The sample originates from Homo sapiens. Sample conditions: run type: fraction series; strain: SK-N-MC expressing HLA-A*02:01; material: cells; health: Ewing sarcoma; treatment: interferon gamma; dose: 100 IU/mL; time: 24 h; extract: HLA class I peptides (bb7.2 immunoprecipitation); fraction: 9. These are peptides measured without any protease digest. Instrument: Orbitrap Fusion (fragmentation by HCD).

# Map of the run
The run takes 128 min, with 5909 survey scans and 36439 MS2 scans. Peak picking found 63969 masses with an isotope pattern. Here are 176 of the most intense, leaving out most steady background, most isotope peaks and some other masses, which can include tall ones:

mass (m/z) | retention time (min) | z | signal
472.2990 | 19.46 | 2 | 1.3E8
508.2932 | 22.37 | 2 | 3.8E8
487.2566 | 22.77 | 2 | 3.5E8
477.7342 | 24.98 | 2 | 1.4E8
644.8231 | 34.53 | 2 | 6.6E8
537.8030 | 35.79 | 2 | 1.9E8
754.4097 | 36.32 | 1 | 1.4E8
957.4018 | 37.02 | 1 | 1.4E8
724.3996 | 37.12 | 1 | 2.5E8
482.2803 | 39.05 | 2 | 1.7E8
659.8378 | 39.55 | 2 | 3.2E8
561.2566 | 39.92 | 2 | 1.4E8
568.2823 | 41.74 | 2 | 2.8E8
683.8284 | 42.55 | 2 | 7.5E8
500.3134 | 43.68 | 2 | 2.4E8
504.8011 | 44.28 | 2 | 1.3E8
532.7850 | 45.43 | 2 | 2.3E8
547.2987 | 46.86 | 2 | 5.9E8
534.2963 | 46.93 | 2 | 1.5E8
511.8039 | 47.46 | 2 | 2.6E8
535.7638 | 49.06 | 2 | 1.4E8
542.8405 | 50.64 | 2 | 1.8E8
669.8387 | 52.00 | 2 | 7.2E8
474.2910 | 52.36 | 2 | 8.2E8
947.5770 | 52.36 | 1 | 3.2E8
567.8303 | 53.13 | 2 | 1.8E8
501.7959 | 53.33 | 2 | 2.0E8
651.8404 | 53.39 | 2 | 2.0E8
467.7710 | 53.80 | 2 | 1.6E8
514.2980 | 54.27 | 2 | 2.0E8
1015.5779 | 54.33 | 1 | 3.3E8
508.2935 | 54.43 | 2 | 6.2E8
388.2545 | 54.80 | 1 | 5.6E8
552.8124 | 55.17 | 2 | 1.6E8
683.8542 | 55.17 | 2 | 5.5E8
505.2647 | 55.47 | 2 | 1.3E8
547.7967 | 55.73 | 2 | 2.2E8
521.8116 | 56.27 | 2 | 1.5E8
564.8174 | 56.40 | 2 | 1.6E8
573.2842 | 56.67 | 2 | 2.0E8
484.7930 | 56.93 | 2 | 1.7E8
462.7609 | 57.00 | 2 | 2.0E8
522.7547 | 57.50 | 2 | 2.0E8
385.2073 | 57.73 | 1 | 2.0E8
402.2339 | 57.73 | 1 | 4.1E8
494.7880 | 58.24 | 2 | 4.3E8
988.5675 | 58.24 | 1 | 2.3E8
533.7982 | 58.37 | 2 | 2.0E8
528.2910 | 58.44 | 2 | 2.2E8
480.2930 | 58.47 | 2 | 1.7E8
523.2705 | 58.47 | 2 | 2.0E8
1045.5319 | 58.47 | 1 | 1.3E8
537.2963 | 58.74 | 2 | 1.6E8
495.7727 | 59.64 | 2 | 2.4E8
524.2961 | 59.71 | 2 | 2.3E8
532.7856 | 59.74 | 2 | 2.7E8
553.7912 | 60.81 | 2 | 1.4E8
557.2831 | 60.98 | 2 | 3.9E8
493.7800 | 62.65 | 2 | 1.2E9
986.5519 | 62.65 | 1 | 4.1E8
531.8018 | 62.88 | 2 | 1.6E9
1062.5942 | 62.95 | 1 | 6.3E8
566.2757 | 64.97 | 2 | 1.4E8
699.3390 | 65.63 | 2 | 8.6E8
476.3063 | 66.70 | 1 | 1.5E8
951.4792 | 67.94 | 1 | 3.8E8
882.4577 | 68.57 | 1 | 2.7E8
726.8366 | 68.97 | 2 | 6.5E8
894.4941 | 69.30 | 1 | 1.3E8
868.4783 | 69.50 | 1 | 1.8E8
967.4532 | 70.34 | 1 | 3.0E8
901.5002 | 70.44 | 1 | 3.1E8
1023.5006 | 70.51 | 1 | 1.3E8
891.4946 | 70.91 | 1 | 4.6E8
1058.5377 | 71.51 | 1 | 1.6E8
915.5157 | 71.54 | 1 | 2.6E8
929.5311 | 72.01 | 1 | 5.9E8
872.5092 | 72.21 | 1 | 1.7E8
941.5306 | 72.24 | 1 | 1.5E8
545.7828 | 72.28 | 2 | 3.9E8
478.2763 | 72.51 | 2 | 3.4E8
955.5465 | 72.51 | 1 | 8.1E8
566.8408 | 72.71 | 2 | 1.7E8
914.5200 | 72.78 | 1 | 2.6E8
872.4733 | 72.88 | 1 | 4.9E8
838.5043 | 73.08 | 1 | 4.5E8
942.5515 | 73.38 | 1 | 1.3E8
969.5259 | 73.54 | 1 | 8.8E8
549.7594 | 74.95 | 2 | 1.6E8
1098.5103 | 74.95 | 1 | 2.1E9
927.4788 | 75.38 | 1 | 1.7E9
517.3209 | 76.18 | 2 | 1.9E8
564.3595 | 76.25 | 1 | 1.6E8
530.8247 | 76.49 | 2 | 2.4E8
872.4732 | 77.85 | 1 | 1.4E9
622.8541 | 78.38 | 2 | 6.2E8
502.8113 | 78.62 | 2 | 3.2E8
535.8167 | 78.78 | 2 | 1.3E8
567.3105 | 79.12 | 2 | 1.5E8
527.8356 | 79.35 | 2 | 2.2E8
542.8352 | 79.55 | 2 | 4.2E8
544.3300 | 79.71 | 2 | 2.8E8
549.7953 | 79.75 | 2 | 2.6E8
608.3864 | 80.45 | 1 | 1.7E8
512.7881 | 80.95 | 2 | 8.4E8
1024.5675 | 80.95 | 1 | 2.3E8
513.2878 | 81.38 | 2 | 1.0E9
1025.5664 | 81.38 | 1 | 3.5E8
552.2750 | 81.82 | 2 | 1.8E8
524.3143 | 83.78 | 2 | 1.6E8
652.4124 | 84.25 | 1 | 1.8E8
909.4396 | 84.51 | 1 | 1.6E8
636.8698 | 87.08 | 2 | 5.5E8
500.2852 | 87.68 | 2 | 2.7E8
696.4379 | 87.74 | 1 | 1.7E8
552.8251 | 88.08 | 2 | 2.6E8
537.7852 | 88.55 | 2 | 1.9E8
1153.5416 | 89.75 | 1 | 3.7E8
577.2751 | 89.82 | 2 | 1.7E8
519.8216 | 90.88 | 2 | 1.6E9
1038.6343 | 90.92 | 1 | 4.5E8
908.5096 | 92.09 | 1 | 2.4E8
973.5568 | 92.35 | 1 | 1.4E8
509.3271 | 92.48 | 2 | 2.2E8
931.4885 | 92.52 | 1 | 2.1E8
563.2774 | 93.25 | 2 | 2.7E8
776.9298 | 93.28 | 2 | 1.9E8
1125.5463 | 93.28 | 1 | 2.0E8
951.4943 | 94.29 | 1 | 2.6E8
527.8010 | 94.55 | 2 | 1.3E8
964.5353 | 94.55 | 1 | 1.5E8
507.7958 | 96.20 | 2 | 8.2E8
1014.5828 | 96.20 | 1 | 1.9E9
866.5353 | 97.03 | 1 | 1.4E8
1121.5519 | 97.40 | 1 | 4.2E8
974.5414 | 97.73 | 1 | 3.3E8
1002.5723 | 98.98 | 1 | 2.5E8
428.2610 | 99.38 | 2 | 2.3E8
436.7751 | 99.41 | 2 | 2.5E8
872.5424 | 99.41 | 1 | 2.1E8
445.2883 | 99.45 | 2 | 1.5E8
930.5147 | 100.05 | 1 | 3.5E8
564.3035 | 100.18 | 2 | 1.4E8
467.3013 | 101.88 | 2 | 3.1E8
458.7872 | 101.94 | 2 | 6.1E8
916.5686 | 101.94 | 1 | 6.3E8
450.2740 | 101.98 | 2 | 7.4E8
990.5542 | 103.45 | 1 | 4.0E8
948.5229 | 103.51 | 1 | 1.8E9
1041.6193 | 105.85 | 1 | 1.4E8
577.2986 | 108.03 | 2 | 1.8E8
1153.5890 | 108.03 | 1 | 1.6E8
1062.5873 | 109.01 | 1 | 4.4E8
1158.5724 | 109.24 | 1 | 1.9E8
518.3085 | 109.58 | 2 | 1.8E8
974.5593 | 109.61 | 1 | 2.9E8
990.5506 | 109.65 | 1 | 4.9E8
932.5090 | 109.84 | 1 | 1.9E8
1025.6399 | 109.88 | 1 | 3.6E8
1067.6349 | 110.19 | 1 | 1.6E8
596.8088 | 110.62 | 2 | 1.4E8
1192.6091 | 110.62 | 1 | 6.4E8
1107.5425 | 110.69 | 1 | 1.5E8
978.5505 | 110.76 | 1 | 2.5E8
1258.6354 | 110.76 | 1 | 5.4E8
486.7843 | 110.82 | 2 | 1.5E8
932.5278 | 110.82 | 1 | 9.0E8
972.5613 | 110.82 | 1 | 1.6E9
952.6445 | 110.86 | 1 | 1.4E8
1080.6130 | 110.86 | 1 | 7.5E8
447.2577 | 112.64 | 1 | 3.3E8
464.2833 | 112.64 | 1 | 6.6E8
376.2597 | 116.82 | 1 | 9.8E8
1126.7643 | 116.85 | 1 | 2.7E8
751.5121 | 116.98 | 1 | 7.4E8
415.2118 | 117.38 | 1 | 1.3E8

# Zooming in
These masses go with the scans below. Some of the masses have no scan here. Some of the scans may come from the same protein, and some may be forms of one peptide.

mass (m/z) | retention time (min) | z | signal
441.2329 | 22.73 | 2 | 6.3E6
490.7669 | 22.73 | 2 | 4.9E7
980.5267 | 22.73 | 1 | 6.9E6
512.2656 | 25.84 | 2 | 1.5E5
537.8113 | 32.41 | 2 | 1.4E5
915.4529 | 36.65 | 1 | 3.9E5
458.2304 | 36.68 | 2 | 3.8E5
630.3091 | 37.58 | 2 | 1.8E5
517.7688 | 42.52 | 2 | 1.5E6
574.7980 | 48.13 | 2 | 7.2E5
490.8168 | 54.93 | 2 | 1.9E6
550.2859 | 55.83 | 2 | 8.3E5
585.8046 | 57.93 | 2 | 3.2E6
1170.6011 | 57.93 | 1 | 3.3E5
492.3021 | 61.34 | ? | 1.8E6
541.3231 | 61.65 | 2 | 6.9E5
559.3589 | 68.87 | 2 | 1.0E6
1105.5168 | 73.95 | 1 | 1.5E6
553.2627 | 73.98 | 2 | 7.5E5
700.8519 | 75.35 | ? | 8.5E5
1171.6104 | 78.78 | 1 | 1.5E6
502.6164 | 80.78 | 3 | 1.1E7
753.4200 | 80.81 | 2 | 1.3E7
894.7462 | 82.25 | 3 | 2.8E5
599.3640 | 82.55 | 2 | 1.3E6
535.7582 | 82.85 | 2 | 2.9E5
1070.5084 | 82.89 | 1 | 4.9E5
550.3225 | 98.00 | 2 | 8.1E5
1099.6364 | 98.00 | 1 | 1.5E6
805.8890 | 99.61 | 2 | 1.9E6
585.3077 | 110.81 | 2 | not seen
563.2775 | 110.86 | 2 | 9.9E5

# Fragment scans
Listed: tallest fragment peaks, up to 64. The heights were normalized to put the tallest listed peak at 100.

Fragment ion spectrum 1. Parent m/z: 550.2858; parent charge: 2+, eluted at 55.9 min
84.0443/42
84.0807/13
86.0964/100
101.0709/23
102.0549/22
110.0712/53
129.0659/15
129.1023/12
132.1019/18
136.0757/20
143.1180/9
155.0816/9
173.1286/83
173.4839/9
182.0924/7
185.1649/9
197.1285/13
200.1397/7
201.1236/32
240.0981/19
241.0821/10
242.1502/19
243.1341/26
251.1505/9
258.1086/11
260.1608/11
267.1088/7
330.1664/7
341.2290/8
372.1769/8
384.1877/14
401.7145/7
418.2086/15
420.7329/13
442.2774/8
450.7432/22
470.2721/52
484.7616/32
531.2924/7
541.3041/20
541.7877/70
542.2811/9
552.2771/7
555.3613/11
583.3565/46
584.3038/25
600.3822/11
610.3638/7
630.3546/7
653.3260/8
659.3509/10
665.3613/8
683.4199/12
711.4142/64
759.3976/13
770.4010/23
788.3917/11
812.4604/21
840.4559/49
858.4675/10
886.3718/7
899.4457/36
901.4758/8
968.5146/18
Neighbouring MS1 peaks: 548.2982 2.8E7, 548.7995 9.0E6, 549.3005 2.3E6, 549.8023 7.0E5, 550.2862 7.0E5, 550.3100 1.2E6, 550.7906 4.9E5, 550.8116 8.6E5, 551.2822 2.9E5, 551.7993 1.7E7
Best hit: SLESVSLHEV
Conf.: 90%
Other possibilities: none close
Assigned peaks: 384.1877 (y3), 584.3038 (y5), 770.4010 (y7), 899.4457 (y8), 201.1236 (b2), 330.1664 (b3), 665.3613 (y6-H2O), 173.1286 (a2), 84.0443 (Imm-E-H2O), 86.0964 (Imm-L/I), 102.0549 (Imm-E), 110.0712 (Imm-H)
Looks chimeric with: RLAELQEQL [z=2] - 132.1019 (y1), 260.1608 (y2), 341.2290 (b3), 470.2721 (b4), 583.3565 (b5), 711.4142 (b6), 840.4559 (b7), 968.5146 (b8)

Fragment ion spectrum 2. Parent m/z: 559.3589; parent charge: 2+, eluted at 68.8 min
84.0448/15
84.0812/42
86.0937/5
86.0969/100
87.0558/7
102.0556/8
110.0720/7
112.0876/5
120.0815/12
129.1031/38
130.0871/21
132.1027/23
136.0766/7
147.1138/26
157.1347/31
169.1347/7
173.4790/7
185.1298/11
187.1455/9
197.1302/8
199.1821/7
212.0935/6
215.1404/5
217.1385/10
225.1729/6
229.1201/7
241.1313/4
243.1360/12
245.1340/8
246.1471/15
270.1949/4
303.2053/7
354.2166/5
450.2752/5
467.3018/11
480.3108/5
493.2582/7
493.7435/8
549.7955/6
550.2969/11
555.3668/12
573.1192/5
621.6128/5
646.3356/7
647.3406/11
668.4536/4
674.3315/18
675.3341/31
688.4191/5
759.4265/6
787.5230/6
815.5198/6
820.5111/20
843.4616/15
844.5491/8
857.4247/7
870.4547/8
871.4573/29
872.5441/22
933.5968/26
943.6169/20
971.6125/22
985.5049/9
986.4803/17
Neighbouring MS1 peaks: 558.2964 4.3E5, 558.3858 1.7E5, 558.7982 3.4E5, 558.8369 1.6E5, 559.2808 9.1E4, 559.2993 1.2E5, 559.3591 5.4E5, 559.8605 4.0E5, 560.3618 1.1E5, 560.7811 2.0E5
Best hit: ALITRIFGVK
Conf.: 99%
Other possibilities: none close
Assigned peaks: 147.1138 (y1), 303.2053 (y3), 450.2752 (y4), 820.5111 (y7), 933.5968 (y8), 467.3018 (y8²⁺), 185.1298 (b2), 555.3668 (b5), 668.4536 (b6), 815.5198 (b7), 872.5441 (b8), 971.6125 (b9), 129.1031 (y1-H2O), 130.0871 (y1-NH3), 157.1347 (a2), 787.5230 (a7), 844.5491 (a8), 943.6169 (a9), 84.0812 (Imm-K-NH3), 86.0969 (Imm-L/I), 112.0876 (Imm-R-NH3), 120.0815 (Imm-F)

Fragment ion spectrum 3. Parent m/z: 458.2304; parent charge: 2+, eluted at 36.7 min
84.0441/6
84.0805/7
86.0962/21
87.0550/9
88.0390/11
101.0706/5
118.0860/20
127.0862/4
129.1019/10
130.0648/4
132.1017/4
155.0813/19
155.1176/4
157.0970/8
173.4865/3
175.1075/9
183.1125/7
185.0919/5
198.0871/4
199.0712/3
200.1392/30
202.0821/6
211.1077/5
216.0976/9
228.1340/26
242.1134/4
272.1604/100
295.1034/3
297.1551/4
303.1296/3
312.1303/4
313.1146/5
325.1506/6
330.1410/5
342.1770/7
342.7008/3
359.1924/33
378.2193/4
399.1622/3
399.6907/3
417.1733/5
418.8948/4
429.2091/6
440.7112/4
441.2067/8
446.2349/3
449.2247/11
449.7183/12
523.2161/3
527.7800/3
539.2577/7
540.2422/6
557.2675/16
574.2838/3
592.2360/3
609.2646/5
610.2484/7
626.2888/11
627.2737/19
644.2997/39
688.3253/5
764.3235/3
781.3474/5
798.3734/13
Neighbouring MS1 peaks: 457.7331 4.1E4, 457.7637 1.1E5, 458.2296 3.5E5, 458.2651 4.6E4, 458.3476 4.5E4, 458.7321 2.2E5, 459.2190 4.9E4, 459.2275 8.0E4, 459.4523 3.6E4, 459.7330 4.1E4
Best hit: NLNSQSPGV
Conf.: 99%
Other possibilities: none close
Assigned peaks: 118.0860 (y1), 175.1075 (y2), 272.1604 (y3), 359.1924 (y4), 574.2838 (y6), 688.3253 (y7), 228.1340 (b2), 342.1770 (b3), 429.2091 (b4), 557.2675 (b5), 644.2997 (b6), 798.3734 (b8), 157.0970 (y2-H2O), 211.1077 (b2-NH3), 325.1506 (b3-NH3), 539.2577 (b5-H2O), 540.2422 (b5-NH3), 626.2888 (b6-H2O), 627.2737 (b6-NH3), 781.3474 (b8-NH3), 87.0550 (a1), 200.1392 (a2), 449.2247 (precursor-H2O²⁺), 449.7183 (precursor-NH3²⁺), 127.0862 (PG-CO internal), 155.0813 (PG internal), 185.0919 (SP internal), 198.0871 (SQ-H2O internal), 202.0821 (NS internal), 216.0976 (SQ internal), 242.1134 (SPG internal), 303.1296 (SQS internal), 312.1303 (NSQ-H2O internal), 330.1410 (NSQ internal), 417.1733 (NSQS internal), 84.0441 (Imm-Q-NH3), 86.0962 (Imm-L/I), 101.0706 (Imm-Q)

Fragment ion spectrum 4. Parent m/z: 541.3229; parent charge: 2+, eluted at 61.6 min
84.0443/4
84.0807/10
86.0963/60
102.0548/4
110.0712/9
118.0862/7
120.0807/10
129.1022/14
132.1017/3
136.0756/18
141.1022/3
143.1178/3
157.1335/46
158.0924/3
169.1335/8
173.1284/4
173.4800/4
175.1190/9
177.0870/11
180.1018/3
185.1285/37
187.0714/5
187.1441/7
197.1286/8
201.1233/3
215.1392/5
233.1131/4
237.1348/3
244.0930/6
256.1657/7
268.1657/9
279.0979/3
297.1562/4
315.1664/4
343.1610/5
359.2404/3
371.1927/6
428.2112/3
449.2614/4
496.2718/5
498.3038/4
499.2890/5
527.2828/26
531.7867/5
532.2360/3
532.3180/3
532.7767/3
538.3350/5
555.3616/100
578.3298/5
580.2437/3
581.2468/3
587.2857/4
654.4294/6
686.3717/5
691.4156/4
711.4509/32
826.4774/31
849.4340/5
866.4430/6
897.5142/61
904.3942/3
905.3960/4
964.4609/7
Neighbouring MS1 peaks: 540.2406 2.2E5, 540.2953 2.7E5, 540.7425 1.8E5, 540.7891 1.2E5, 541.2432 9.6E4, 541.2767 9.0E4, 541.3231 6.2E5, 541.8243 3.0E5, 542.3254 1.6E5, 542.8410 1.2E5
Best hit: ALADGVPVALR
Conf.: 99%
Other possibilities: none close
Assigned peaks: 175.1190 (y1), 359.2404 (y3), 555.3616 (y5), 654.4294 (y6), 711.4509 (y7), 826.4774 (y8), 897.5142 (y9), 449.2614 (y9²⁺), 185.1285 (b2), 256.1657 (b3), 371.1927 (b4), 428.2112 (b5), 527.2828 (b6), 158.0924 (y1-NH3), 538.3350 (y5-NH3), 157.1335 (a2), 499.2890 (a6), 532.3180 (precursor-H2O²⁺), 169.1335 (VP-CO internal), 187.0714 (AD internal), 197.1286 (VP internal), 244.0930 (ADG internal), 268.1657 (PVA internal), 343.1610 (ADGV internal), 86.0963 (Imm-L/I)

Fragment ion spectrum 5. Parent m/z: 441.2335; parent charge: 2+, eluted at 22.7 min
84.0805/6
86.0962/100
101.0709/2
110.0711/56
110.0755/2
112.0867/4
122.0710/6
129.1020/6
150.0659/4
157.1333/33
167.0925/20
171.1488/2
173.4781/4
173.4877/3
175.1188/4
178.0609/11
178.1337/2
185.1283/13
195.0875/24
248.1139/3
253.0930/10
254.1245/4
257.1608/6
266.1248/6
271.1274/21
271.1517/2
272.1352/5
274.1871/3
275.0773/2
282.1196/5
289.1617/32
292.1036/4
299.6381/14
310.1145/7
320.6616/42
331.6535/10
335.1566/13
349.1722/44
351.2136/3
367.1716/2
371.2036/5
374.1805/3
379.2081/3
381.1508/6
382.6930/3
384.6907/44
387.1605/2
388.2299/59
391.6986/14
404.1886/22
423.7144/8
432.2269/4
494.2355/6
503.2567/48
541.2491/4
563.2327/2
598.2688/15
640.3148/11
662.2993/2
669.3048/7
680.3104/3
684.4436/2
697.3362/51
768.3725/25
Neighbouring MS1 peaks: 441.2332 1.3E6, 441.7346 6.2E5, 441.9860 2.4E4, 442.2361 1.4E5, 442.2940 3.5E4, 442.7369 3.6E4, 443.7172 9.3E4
Best hit: LAGHDNRV
Conf.: 99%
Other possibilities: none close
Assigned peaks: 274.1871 (y2), 388.2299 (y3), 503.2567 (y4), 640.3148 (y5), 320.6616 (y5²⁺), 697.3362 (y6), 349.1722 (y6²⁺), 768.3725 (y7), 384.6907 (y7²⁺), 185.1283 (b2), 379.2081 (b4), 494.2355 (b5), 382.6930 (b7²⁺), 257.1608 (y2-NH3), 371.2036 (y3-NH3), 680.3104 (y6-NH3), 374.1805 (b7-NH3²⁺), 157.1333 (a2), 351.2136 (a4), 432.2269 (precursor-H2O²⁺), 167.0925 (GH-CO internal), 195.0875 (GH internal), 253.0930 (HD internal), 266.1248 (AGH internal), 271.1517 (NR internal), 310.1145 (GHD internal), 381.1508 (AGHD internal), 86.0962 (Imm-L/I), 110.0711 (Imm-H), 112.0867 (Imm-R-NH3)

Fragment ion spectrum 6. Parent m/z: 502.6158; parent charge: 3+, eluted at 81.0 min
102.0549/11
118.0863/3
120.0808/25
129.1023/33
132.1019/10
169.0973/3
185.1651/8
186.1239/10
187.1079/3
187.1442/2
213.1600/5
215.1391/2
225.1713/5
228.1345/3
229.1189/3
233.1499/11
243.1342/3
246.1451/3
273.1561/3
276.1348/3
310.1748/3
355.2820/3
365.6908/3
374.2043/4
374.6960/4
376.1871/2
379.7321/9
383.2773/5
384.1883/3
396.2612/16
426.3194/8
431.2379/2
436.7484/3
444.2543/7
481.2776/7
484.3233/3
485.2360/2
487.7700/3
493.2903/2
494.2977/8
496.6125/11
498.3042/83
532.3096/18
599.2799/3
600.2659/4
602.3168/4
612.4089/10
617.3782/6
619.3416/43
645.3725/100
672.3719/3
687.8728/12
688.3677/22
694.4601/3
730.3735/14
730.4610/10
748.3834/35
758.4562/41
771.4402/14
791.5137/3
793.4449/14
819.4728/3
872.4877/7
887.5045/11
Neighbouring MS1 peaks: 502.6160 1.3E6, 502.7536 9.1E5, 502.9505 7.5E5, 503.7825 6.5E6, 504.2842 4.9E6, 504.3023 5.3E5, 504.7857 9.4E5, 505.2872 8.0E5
Best hit: RLIDFLESGKTNL
Conf.: 99%
Other possibilities: none close
Assigned peaks: 132.1019 (y1), 246.1451 (y2), 532.3096 (y5), 619.3416 (y6), 310.1748 (y6²⁺), 748.3834 (y7), 374.6960 (y7²⁺), 431.2379 (y8²⁺), 383.2773 (b3), 498.3042 (b4), 645.3725 (b5), 758.4562 (b6), 379.7321 (b6²⁺), 887.5045 (b7), 444.2543 (b7²⁺), 487.7700 (b8²⁺), 687.8728 (b12²⁺), 228.1345 (y2-H2O), 229.1189 (y2-NH3), 602.3168 (y6-NH3), 730.3735 (y7-H2O), 365.6908 (y7-H2O²⁺), 481.2776 (b4-NH3), 355.2820 (a3), 617.3782 (a5), 730.4610 (a6), 496.6125 (precursor-H2O³⁺), 186.1239 (GK internal), 215.1391 (LE-CO internal), 243.1342 (LE internal), 273.1561 (SGK internal), 374.2043 (SGKT internal), 376.1871 (IDF internal), 102.0549 (Imm-E), 120.0808 (Imm-F)

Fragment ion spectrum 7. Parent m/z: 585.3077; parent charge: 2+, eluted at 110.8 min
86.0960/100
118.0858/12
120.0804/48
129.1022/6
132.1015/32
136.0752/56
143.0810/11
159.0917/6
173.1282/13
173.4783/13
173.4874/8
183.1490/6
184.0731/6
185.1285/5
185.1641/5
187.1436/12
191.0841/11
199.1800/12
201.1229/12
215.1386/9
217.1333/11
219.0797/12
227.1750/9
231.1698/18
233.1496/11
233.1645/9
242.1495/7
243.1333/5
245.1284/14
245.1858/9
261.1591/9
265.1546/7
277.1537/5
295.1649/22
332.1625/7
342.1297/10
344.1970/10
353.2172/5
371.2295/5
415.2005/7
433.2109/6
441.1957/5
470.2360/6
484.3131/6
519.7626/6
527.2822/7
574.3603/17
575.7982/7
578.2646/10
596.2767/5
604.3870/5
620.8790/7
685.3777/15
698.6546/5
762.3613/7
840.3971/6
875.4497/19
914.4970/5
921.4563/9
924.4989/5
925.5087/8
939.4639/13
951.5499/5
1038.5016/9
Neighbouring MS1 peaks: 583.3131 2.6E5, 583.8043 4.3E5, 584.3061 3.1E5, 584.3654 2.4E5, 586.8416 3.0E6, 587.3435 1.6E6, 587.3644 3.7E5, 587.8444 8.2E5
Best hit: no confident match

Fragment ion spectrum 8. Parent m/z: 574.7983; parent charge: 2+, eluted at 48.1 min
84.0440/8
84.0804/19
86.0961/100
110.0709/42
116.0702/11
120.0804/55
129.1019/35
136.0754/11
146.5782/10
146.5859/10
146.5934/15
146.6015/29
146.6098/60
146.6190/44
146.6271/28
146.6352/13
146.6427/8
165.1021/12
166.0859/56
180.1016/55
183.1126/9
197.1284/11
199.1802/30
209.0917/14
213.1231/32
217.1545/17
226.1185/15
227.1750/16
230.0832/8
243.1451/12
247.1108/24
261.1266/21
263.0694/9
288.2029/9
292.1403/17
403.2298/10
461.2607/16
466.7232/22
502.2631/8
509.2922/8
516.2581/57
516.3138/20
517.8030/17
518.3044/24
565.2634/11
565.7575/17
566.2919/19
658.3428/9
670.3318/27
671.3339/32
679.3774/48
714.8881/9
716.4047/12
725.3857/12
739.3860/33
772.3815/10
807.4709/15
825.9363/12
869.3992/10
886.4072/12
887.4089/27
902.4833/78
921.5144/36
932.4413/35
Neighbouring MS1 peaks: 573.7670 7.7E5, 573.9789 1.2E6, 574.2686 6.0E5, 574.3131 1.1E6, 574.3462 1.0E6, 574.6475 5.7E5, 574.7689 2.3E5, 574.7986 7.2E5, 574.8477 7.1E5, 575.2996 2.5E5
Best hit: VM(ox)WNRTQVV
Conf.: 99%
Other possibilities: none close
Assigned peaks: 217.1545 (y2), 716.4047 (y6), 902.4833 (y7), 247.1108 (b2), 932.4413 (b7), 466.7232 (b7²⁺), 516.2581 (b8²⁺), 183.1126 (b2-CH4SO), 84.0440 (Imm-Q-NH3)

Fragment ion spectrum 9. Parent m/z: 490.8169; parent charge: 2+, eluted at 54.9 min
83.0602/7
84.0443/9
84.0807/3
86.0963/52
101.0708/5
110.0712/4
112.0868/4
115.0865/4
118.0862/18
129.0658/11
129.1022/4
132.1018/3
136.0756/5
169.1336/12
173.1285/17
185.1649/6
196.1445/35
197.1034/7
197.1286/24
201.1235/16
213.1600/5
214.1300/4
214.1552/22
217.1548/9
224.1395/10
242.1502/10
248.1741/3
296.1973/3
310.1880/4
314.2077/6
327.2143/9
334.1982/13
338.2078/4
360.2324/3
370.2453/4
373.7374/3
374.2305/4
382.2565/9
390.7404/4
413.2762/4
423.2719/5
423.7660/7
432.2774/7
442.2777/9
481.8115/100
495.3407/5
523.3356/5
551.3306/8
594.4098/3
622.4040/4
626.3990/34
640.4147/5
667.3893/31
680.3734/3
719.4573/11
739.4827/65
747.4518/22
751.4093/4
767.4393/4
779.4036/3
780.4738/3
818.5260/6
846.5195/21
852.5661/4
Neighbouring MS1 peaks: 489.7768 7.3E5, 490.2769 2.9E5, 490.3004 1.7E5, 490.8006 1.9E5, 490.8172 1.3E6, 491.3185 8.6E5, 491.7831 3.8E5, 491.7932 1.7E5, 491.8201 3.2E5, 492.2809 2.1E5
Best hit: QIIGRPVVV
Conf.: 99%
Other possibilities: none close
Assigned peaks: 118.0862 (y1), 217.1548 (y2), 413.2762 (y4), 626.3990 (y6), 739.4827 (y7), 370.2453 (y7²⁺), 852.5661 (y8), 242.1502 (b2), 432.2774 (b8²⁺), 224.1395 (b2-H2O), 338.2078 (b3-NH3), 551.3306 (b5-NH3), 747.4518 (b7-NH3), 373.7374 (b7-H2O²⁺), 374.2305 (b7-NH3²⁺), 846.5195 (b8-NH3), 423.2719 (b8-H2O²⁺), 423.7660 (b8-NH3²⁺), 101.0708 (a1), 214.1552 (a2), 481.8115 (precursor-H2O²⁺), 169.1336 (PV-CO internal), 197.1286 (PV internal), 214.1300 (GR internal), 296.1973 (PVV internal), 327.2143 (IGR internal), 84.0443 (Imm-Q-NH3), 86.0963 (Imm-L/I), 112.0868 (Imm-R-NH3)

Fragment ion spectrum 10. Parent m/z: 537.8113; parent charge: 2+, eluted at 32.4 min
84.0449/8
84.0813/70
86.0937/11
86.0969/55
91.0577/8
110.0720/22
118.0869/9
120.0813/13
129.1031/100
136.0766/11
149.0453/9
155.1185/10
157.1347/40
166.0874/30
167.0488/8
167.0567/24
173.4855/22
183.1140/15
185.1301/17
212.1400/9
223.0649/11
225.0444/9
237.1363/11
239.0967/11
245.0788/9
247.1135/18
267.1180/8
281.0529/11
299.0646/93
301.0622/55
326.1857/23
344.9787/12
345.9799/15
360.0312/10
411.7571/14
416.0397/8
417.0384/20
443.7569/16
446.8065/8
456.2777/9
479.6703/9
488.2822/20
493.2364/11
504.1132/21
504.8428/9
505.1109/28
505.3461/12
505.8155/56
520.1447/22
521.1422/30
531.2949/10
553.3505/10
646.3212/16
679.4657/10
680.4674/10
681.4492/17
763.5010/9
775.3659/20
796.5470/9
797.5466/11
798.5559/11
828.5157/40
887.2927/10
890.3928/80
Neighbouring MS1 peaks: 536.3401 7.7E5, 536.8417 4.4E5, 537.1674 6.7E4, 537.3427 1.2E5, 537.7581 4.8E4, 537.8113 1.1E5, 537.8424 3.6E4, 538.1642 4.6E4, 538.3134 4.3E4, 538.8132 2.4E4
Best hit: VM(ox)FKKVHGL
Conf.: 99%
Other possibilities: none close
Assigned peaks: 326.1857 (y3), 553.3505 (y5), 681.4492 (y6), 828.5157 (y7), 488.2822 (y8²⁺), 247.1135 (b2), 443.7569 (b7²⁺), 183.1140 (b2-CH4SO), 505.8155 (precursor-CH4SO²⁺), 84.0813 (Imm-K-NH3), 86.0969 (Imm-L/I), 110.0720 (Imm-H), 120.0813 (Imm-F)

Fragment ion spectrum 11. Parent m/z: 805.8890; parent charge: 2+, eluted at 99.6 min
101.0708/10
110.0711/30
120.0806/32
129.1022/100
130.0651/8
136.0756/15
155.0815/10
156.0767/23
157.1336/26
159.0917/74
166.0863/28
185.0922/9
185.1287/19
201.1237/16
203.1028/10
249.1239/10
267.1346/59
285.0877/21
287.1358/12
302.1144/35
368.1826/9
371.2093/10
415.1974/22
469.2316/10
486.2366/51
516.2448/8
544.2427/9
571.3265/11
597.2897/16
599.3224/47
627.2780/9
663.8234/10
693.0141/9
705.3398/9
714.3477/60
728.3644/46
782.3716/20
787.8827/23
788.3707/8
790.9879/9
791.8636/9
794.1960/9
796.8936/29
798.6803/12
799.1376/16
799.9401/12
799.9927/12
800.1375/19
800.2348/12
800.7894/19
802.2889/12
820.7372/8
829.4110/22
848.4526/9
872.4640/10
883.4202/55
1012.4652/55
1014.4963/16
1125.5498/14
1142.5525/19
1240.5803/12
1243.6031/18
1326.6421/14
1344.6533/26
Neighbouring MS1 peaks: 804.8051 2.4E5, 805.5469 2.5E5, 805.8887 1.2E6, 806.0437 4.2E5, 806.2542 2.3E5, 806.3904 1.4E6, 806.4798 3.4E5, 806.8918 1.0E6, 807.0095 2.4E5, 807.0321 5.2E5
Best hit: ALWDIETGQQTTTF
Conf.: 99%
Other possibilities: none close
Assigned peaks: 166.0863 (y1), 267.1346 (y2), 368.1826 (y3), 469.2316 (y4), 597.2897 (y5), 782.3716 (y7), 883.4202 (y8), 1012.4652 (y9), 1125.5498 (y10), 1240.5803 (y11), 185.1287 (b2), 371.2093 (b3), 486.2366 (b4), 599.3224 (b5), 728.3644 (b6), 829.4110 (b7), 1014.4963 (b9), 1142.5525 (b10), 1243.6031 (b11), 1344.6533 (b12), 249.1239 (y2-H2O), 1326.6421 (b12-H2O), 157.1336 (a2), 571.3265 (a5), 796.8936 (precursor-H2O²⁺), 185.0922 (TT-H2O internal), 203.1028 (TT internal), 287.1358 (TGQ internal), 302.1144 (WD internal), 415.1974 (LWD internal), 544.2427 (WDIE internal), 101.0708 (Imm-Q), 120.0806 (Imm-F), 159.0917 (Imm-W)

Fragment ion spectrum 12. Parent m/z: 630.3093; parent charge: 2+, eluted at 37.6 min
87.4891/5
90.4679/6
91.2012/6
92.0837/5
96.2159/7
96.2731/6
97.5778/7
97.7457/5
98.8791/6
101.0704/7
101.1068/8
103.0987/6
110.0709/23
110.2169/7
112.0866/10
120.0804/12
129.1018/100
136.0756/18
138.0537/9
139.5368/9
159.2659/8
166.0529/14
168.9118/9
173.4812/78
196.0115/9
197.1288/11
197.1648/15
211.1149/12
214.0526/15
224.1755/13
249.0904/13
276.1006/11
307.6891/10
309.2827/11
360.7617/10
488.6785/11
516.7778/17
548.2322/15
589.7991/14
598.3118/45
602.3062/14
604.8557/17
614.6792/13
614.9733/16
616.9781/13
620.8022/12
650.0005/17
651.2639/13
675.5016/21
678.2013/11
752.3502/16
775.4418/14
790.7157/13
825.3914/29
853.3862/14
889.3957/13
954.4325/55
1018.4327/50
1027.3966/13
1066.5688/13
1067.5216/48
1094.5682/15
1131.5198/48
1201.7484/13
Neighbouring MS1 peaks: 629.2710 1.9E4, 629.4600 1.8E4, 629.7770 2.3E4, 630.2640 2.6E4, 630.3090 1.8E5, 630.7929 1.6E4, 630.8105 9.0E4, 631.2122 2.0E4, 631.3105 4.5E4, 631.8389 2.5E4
Best hit: KLEERFYQM(ox)
Conf.: 85%
Other possibilities: none close
Assigned peaks: 166.0529 (y1), 889.3957 (y6), 1018.4327 (y7), 1131.5198 (y8), 1094.5682 (b8), 276.1006 (y2-H2O), 825.3914 (y6-CH4SO), 954.4325 (y7-CH4SO), 1067.5216 (y8-CH4SO), 224.1755 (b2-H2O), 101.1068 (a1), 1066.5688 (a8), 598.3118 (precursor-CH4SO²⁺), 101.0704 (Imm-Q), 112.0866 (Imm-R-NH3), 120.0804 (Imm-F), 136.0756 (Imm-Y)

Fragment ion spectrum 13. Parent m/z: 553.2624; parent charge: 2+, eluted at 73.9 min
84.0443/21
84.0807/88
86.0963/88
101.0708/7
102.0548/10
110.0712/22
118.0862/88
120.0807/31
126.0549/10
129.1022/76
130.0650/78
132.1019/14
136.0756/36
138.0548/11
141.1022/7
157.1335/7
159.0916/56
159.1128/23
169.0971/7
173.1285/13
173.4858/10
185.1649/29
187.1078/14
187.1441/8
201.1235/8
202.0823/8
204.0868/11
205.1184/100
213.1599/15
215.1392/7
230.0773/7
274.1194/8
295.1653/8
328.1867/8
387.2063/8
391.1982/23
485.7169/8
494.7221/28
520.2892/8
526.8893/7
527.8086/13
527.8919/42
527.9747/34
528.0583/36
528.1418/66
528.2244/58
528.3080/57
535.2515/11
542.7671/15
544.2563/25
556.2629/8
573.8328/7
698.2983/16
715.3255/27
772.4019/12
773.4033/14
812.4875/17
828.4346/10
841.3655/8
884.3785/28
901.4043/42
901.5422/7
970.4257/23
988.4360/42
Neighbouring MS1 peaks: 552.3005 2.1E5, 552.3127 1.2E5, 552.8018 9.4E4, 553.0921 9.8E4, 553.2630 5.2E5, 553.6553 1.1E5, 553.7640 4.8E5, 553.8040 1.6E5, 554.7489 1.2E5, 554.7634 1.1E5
Best hit: VLDNSGEWSV
Conf.: 99%
Other possibilities: none close
Assigned peaks: 118.0862 (y1), 205.1184 (y2), 391.1982 (y3), 213.1599 (b2), 328.1867 (b3), 715.3255 (b7), 901.4043 (b8), 988.4360 (b9), 187.1078 (y2-H2O), 698.2983 (b7-NH3), 884.3785 (b8-NH3), 970.4257 (b9-H2O), 185.1649 (a2), 544.2563 (precursor-H2O²⁺), 84.0443 (Imm-E-H2O), 86.0963 (Imm-L/I), 102.0548 (Imm-E), 159.0916 (Imm-W)

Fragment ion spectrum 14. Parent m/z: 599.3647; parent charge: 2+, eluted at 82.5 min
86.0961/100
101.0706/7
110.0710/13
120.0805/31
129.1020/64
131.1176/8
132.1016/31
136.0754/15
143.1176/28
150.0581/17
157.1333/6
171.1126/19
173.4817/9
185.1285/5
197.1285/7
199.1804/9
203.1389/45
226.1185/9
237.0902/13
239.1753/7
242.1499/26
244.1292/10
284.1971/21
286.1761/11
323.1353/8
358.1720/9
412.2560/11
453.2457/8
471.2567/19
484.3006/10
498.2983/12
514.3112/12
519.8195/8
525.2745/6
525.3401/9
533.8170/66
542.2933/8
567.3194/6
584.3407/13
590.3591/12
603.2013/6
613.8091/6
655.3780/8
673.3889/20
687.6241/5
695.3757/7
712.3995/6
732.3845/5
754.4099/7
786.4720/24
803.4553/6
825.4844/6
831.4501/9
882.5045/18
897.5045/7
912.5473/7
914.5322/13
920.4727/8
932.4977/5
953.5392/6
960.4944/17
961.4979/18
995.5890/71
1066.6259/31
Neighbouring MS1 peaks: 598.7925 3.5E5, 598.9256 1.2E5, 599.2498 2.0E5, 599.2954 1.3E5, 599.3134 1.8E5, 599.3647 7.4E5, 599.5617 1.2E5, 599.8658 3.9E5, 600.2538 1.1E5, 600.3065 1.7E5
Best hit: GLLQINDKIAL
Conf.: 99%
Other possibilities: none close
Assigned peaks: 132.1016 (y1), 203.1389 (y2), 673.3889 (y6), 786.4720 (y7), 914.5322 (y8), 514.3112 (y9²⁺), 171.1126 (b2), 284.1971 (b3), 412.2560 (b4), 525.3401 (b5), 754.4099 (b7), 882.5045 (b8), 995.5890 (b9), 498.2983 (b9²⁺), 1066.6259 (b10), 533.8170 (b10²⁺), 185.1285 (y2-H2O), 655.3780 (y6-H2O), 897.5045 (y8-NH3), 143.1176 (a2), 590.3591 (precursor-H2O²⁺), 242.1499 (LQ internal), 244.1292 (DK internal), 358.1720 (NDK internal), 471.2567 (INDK internal), 86.0961 (Imm-L/I), 101.0706 (Imm-Q)

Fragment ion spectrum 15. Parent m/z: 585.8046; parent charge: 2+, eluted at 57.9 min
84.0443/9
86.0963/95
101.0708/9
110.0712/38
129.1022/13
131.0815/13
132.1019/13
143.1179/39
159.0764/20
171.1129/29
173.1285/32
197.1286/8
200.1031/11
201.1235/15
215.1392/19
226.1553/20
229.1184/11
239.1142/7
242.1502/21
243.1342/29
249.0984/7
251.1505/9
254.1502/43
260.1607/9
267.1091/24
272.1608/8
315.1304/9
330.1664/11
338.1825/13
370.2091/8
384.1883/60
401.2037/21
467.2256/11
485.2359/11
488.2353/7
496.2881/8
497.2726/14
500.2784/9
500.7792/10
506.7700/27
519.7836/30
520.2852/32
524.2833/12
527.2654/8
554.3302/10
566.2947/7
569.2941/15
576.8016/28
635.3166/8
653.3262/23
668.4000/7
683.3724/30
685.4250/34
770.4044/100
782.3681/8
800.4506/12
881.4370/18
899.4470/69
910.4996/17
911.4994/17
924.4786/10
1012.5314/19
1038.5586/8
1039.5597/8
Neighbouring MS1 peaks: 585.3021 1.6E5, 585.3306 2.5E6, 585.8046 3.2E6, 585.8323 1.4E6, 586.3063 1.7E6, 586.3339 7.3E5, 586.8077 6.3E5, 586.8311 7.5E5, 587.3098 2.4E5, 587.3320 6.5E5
Compared with scan 1, the neutral mass is about 71.04 Da heavier. The peaks in common include that scan's y3, y7 and y8. Shifted by that mass: scan 1's b2 to 272.1608 (b3 here), b3 to 401.2037 (b4 here).
Best hit: ASLESVSLHEV
Conf.: 99%
Other possibilities: none close
Assigned peaks: 384.1883 (y3), 497.2726 (y4), 683.3724 (y6), 770.4044 (y7), 899.4470 (y8), 1012.5314 (y9), 506.7700 (y9²⁺), 159.0764 (b2), 272.1608 (b3), 401.2037 (b4), 488.2353 (b5), 924.4786 (b9), 527.2654 (b10²⁺), 229.1184 (y2-H2O), 566.2947 (y5-H2O), 881.4370 (y8-H2O), 254.1502 (b3-H2O), 569.2941 (b6-H2O), 131.0815 (a2), 576.8016 (precursor-H2O²⁺), 173.1285 (SL-CO internal), 201.1235 (SL internal), 215.1392 (LE-CO internal), 239.1142 (HE-CO internal), 243.1342 (LE internal), 249.0984 (HE-H2O internal), 251.1505 (LH internal), 267.1091 (HE internal), 330.1664 (SLE internal), 338.1825 (SLH internal), 467.2256 (SLHE internal), 84.0443 (Imm-E-H2O), 86.0963 (Imm-L/I), 110.0712 (Imm-H)
Looks chimeric with: GLAQDPKSLQL [z=2] - 132.1019 (y1), 171.1129 (b2), 242.1502 (b3), 260.1607 (y2), 370.2091 (b4), 485.2359 (b5), 685.4250 (y6), 800.4506 (y7), 910.4996 (b9), 1038.5586 (b10)

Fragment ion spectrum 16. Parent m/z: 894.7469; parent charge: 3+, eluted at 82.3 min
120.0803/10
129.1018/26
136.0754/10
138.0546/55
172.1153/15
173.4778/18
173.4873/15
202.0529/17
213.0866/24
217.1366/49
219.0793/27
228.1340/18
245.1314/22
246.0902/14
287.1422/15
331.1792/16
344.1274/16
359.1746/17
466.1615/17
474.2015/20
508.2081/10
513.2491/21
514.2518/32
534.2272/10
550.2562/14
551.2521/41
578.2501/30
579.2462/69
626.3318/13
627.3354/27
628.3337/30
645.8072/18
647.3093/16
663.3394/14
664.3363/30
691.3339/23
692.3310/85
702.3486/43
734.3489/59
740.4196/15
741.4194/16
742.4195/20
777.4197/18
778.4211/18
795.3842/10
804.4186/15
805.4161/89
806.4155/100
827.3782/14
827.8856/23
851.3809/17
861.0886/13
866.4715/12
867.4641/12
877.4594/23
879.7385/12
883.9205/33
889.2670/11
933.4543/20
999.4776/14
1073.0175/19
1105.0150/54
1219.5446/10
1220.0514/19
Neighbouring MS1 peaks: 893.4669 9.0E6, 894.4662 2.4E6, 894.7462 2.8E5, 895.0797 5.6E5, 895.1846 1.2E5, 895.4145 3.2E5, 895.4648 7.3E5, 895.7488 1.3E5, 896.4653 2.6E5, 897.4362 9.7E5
Best hit: MLNDPDMVLADPATEDTFRM(ox)DRL
Conf.: 90%
Other possibilities: none close
Assigned peaks: 734.3489 (y12²⁺), 827.3782 (y14²⁺), 883.9205 (y15²⁺), 933.4543 (y16²⁺), 1105.0150 (y19²⁺), 1219.5446 (y21²⁺), 245.1314 (b2), 359.1746 (b3), 474.2015 (b4), 702.3486 (y12-CH4SO²⁺), 795.3842 (y14-CH4SO²⁺), 1073.0175 (y19-CH4SO²⁺), 217.1366 (a2), 331.1792 (a3), 344.1274 (PDM internal), 120.0803 (Imm-F), 827.8856 (y14²⁺ 13C), 1220.0514 (y21²⁺ 13C)

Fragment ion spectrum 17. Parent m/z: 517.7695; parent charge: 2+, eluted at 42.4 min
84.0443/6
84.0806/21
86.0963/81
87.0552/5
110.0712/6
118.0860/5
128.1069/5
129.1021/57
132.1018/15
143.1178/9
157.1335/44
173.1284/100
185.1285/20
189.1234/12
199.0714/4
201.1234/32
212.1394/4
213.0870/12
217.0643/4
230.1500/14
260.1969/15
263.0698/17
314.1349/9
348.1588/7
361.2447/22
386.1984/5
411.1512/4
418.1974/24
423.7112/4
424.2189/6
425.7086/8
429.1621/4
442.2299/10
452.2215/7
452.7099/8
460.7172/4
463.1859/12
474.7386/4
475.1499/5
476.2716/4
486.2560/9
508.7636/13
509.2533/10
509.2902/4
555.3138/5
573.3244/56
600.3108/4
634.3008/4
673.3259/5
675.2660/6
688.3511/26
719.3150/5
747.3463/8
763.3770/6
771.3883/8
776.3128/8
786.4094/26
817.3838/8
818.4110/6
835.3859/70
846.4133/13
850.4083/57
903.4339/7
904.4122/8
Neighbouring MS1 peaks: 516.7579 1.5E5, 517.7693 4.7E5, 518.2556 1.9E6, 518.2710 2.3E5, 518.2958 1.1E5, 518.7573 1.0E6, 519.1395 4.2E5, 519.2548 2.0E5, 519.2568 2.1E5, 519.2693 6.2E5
Best hit: ALSGRDM(ox)VGI
Conf.: 99%
Other possibilities: none close
Assigned peaks: 132.1018 (y1), 189.1234 (y2), 763.3770 (y7), 850.4083 (y8), 425.7086 (y8²⁺), 185.1285 (b2), 600.3108 (b6), 747.3463 (b7), 846.4133 (b8), 423.7112 (b8²⁺), 903.4339 (b9), 452.2215 (b9²⁺), 486.2560 (y5-CH4SO), 688.3511 (y6-H2O), 786.4094 (y8-CH4SO), 157.1335 (a2), 508.7636 (precursor-H2O²⁺), 509.2533 (precursor-NH3²⁺), 86.0963 (Imm-L/I)
Looks chimeric with: SLM(ox)DPDTKL [z=2] - 201.1234 (b2), 260.1969 (y2), 348.1588 (b3), 361.2447 (y3), 463.1859 (b4), 476.2716 (y4), 573.3244 (y5), 675.2660 (b6), 776.3128 (b7), 835.3859 (y7), 904.4122 (b8)

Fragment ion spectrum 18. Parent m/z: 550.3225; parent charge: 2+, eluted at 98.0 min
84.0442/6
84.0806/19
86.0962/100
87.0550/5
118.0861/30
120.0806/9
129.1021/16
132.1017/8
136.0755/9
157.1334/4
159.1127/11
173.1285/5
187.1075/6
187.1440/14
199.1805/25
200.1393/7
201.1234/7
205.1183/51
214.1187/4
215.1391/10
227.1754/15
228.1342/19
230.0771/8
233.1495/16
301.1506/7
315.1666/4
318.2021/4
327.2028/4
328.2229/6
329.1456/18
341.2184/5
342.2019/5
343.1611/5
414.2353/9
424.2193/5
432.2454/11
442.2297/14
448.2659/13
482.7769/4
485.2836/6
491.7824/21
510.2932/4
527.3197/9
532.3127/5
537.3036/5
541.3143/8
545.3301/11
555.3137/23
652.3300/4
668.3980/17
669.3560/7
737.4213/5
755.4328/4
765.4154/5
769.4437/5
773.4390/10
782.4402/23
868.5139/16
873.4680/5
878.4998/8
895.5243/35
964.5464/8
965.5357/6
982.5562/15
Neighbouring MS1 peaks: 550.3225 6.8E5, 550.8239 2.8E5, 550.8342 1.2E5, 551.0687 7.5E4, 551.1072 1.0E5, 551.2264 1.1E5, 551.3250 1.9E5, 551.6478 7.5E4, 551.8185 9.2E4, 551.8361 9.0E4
Best hit: LLDGGVINLSV
Conf.: 99%
Other possibilities: none close
Assigned peaks: 118.0861 (y1), 205.1183 (y2), 318.2021 (y3), 432.2454 (y4), 545.3301 (y5), 873.4680 (y9), 227.1754 (b2), 342.2019 (b3), 555.3137 (b6), 668.3980 (b7), 782.4402 (b8), 895.5243 (b9), 982.5562 (b10), 187.1075 (y2-H2O), 414.2353 (y4-H2O), 527.3197 (y5-H2O), 537.3036 (b6-H2O), 765.4154 (b8-NH3), 878.4998 (b9-NH3), 964.5464 (b10-H2O), 965.5357 (b10-NH3), 199.1805 (a2), 541.3143 (precursor-H2O²⁺), 173.1285 (LS-CO internal), 200.1393 (IN-CO internal), 201.1234 (LS internal), 214.1187 (GGV internal), 228.1342 (IN internal), 230.0771 (DGG internal), 315.1666 (NLS internal), 327.2028 (VIN internal), 329.1456 (DGGV internal), 341.2184 (INL internal), 343.1611 (LDGG internal), 86.0962 (Imm-L/I), 87.0550 (Imm-N)

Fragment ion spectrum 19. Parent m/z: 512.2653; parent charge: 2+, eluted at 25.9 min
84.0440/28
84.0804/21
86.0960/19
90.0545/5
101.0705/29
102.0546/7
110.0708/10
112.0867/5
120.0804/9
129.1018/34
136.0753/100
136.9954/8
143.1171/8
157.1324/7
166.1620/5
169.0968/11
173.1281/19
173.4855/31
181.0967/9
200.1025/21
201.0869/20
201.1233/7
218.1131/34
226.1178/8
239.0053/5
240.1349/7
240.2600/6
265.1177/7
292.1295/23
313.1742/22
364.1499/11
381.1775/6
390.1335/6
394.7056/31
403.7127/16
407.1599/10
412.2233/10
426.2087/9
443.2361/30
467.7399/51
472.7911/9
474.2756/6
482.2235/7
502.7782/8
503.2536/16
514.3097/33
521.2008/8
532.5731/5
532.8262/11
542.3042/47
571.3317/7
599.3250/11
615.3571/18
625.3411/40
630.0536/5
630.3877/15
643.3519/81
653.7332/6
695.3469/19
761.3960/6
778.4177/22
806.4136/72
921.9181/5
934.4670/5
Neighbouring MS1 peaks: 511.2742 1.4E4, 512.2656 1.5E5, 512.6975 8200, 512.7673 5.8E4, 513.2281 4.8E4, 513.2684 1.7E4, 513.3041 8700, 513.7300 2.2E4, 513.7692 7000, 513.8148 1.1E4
Best hit: RATNVTYQA
Conf.: 98%
Other possibilities: none close
Assigned peaks: 90.0545 (y1), 218.1131 (y2), 381.1775 (y3), 482.2235 (y4), 443.2361 (b4), 542.3042 (b5), 643.3519 (b6), 806.4136 (b7), 403.7127 (b7²⁺), 934.4670 (b8), 467.7399 (b8²⁺), 200.1025 (y2-H2O), 201.0869 (y2-NH3), 364.1499 (y3-NH3), 426.2087 (b4-NH3), 625.3411 (b6-H2O), 313.1742 (b6-H2O²⁺), 394.7056 (b7-H2O²⁺), 514.3097 (a5), 615.3571 (a6), 778.4177 (a7), 503.2536 (precursor-H2O²⁺), 173.1281 (VT-CO internal), 201.1233 (VT internal), 265.1177 (TY internal), 292.1295 (YQ internal), 84.0440 (Imm-Q-NH3), 101.0705 (Imm-Q), 112.0867 (Imm-R-NH3), 136.0753 (Imm-Y)

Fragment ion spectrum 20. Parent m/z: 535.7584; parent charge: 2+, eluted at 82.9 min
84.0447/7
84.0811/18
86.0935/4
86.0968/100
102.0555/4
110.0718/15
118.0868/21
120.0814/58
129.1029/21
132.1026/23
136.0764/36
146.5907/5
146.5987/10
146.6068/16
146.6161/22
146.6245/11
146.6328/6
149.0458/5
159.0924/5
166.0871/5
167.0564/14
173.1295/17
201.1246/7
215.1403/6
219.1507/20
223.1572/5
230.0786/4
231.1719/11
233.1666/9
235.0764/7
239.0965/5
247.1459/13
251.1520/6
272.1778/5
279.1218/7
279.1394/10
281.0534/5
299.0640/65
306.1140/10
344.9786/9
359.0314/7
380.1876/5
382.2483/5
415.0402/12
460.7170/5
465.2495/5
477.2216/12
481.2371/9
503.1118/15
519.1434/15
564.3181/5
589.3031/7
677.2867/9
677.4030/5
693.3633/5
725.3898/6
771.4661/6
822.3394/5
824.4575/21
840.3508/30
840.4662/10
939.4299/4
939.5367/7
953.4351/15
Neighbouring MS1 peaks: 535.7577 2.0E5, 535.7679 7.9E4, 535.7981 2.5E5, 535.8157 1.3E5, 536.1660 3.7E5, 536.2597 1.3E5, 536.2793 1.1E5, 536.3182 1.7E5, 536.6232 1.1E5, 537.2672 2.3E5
Best hit: SM(ox)ALEEYLV
Conf.: 99%
Other possibilities: none close
Assigned peaks: 118.0868 (y1), 231.1719 (y2), 235.0764 (b2), 306.1140 (b3), 677.2867 (b6), 840.3508 (b7), 953.4351 (b8), 822.3394 (b7-H2O), 84.0447 (Imm-E-H2O), 86.0968 (Imm-L/I), 102.0555 (Imm-E), 136.0764 (Imm-Y)

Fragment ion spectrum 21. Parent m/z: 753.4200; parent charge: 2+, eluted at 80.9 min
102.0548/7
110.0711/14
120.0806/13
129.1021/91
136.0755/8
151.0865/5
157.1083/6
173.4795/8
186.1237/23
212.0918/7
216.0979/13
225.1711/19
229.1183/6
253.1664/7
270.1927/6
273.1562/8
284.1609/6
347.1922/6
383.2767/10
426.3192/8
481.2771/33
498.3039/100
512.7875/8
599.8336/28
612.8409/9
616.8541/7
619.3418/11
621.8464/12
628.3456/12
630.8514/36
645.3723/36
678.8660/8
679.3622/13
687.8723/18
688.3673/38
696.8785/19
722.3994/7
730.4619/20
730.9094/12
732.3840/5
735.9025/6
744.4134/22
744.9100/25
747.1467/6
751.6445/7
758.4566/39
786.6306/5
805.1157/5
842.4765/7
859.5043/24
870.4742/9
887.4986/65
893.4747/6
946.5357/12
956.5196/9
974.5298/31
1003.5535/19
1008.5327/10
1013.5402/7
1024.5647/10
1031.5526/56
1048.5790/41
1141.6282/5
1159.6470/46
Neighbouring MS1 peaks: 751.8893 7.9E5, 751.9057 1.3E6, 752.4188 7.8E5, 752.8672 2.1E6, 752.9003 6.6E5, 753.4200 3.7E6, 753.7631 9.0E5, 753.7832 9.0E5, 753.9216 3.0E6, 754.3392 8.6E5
Same neutral mass as scan 6, at another charge and at about the same time. Recurring here: scan 6's b3, b4, b5, b6, b7, b12²⁺ and y6.
Best hit: RLIDFLESGKTNL
Conf.: 99%
Other possibilities: none close
Assigned peaks: 347.1922 (y3), 619.3418 (y6), 1008.5327 (y9), 270.1927 (b2), 383.2767 (b3), 498.3039 (b4), 645.3723 (b5), 758.4566 (b6), 887.4986 (b7), 974.5298 (b8), 1031.5526 (b9), 1159.6470 (b10), 630.8514 (b11²⁺), 687.8723 (b12²⁺), 229.1183 (y2-NH3), 253.1664 (b2-NH3), 481.2771 (b4-NH3), 628.3456 (b5-NH3), 870.4742 (b7-NH3), 956.5196 (b8-H2O), 1013.5402 (b9-H2O), 1141.6282 (b10-H2O), 621.8464 (b11-H2O²⁺), 678.8660 (b12-H2O²⁺), 679.3622 (b12-NH3²⁺), 730.4619 (a6), 859.5043 (a7), 946.5357 (a8), 1003.5535 (a9), 744.4134 (precursor-H2O²⁺), 744.9100 (precursor-NH3²⁺), 186.1237 (GK internal), 216.0979 (TN internal), 273.1562 (SGK internal), 102.0548 (Imm-E), 120.0806 (Imm-F)

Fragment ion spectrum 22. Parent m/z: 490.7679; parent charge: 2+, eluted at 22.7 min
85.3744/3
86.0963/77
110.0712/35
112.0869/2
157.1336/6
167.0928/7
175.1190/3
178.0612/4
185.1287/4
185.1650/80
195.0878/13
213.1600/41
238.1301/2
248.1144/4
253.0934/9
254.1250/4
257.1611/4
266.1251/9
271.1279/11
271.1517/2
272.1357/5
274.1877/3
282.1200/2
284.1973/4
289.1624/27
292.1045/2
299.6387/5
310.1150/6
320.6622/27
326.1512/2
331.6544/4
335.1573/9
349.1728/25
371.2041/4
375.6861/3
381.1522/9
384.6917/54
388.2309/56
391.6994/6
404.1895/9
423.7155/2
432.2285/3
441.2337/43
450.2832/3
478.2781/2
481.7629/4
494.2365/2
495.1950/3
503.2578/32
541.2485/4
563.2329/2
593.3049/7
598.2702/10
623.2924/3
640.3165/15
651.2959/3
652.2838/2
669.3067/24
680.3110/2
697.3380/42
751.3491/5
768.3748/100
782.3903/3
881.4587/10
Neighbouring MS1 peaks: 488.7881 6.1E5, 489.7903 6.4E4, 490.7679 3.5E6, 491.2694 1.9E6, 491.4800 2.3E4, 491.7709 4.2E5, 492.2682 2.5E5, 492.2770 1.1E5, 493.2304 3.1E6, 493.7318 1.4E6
Relative to scan 5, this peptide measures about 99.07 Da heavier. Recurring here: scan 5's y3, y4, y5, y5²⁺, y6, y6²⁺, y7 and y7²⁺. Shifted by that mass, divided by the ion's charge: that scan's b2 to 284.1973 (b3 here), b4 to 478.2781 (b5 here), b5 to 593.3049 (b6 here), b7²⁺ to 432.2285 (b8²⁺ here).
Best hit: VLAGHDNRV
Conf.: 99%
Other possibilities: none close
Assigned peaks: 274.1877 (y2), 388.2309 (y3), 503.2578 (y4), 640.3165 (y5), 320.6622 (y5²⁺), 697.3380 (y6), 349.1728 (y6²⁺), 768.3748 (y7), 384.6917 (y7²⁺), 881.4587 (y8), 441.2337 (y8²⁺), 213.1600 (b2), 284.1973 (b3), 478.2781 (b5), 593.3049 (b6), 432.2285 (b8²⁺), 257.1611 (y2-NH3), 371.2041 (y3-NH3), 623.2924 (y5-NH3), 680.3110 (y6-NH3), 751.3491 (y7-NH3), 375.6861 (y7-H2O²⁺), 423.7155 (b8-NH3²⁺), 185.1650 (a2), 450.2832 (a5), 481.7629 (precursor-H2O²⁺), 157.1336 (LA-CO internal), 167.0928 (GH-CO internal), 185.1287 (LA internal), 195.0878 (GH internal), 253.0934 (HD internal), 266.1251 (AGH internal), 271.1517 (NR internal), 310.1150 (GHD internal), 381.1522 (AGHD internal), 86.0963 (Imm-L/I), 110.0712 (Imm-H), 112.0869 (Imm-R-NH3)

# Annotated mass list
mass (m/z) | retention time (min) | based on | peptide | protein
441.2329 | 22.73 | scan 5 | LAGHDNRV | GNB1 (or a close relative)
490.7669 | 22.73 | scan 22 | VLAGHDNRV | GNB1 (or a close relative)
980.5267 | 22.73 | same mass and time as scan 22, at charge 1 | VLAGHDNRV | GNB1 (or a close relative)
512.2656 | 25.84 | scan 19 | RATNVTYQA | PAPSS1
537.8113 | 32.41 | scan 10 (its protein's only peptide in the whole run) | VM(ox)FKKVHGL | SCAMP1 (rests on one peptide)
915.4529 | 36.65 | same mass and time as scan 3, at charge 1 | NLNSQSPGV | THADA
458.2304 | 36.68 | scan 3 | NLNSQSPGV | THADA
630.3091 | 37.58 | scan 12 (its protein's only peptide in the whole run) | KLEERFYQM(ox) | UBXN8 (rests on one peptide)
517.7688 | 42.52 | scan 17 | ALSGRDM(ox)VGI | DDX17
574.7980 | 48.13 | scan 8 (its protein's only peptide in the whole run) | VM(ox)WNRTQVV | RNF144B (rests on one peptide)
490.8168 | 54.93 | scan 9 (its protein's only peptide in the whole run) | QIIGRPVVV | LSM6 (rests on one peptide)
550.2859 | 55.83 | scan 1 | SLESVSLHEV | PRDM4
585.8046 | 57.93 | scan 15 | ASLESVSLHEV | PRDM4
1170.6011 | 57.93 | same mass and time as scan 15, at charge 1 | ASLESVSLHEV | PRDM4
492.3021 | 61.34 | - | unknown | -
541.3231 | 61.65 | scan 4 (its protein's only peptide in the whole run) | ALADGVPVALR | AP5B1 (rests on one peptide)
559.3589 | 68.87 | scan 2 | ALITRIFGVK | THADA
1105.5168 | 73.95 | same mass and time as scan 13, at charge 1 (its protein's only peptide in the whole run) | VLDNSGEWSV | DCAKD (rests on one peptide)
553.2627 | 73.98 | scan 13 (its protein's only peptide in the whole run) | VLDNSGEWSV | DCAKD (rests on one peptide)
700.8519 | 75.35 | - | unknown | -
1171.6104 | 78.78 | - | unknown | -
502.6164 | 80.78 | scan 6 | RLIDFLESGKTNL | DDX17
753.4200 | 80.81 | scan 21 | RLIDFLESGKTNL | DDX17
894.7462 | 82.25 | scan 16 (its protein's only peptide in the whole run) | MLNDPDMVLADPATEDTFRM(ox)DRL | CRTC1 (rests on one peptide)
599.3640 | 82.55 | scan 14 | GLLQINDKIAL | ORC4
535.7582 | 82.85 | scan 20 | SM(ox)ALEEYLV | PAPSS1
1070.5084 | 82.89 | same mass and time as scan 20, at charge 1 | SM(ox)ALEEYLV | PAPSS1
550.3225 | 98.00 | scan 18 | LLDGGVINLSV | PAPSS1
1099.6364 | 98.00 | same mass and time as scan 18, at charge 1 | LLDGGVINLSV | PAPSS1
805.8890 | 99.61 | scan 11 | ALWDIETGQQTTTF | GNB1
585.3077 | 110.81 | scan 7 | unknown | -
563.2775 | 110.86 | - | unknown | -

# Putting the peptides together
- Scans 1 and 15: 2 peptides of PR domain zinc finger protein 4 (PRDM4, Q9UKN5). These scans cover residues 310-320 of its 801 residues.
- Scans 2 and 3: 2 peptides of tRNA (32-2'-O)-methyltransferase regulator THADA (THADA, Q6YHU6). These scans cover residues 670-678 and 1259-1268 of its 1953 residues.
- Scans 5, 11 and 22: 3 peptides of Guanine nucleotide-binding protein G(I)/G(S)/G(T) subunit beta-1 (GNB1, P62873). These scans cover residues 167-180 and 307-315 of its 340 residues. 2 of the peptides could also come from a close relative.
- Scans 6, 17 and 21: 2 peptides of Probable ATP-dependent RNA helicase DDX17 (DDX17, Q92841). These scans cover residues 205-214 and 304-316 of its 729 residues.
- Scans 18, 19 and 20: 3 peptides of Bifunctional 3'-phosphoadenosine 5'-phosphosulfate synthase 1 (PAPSS1, O43252). These scans cover residues 24-32, 69-77 and 296-306 of its 624 residues.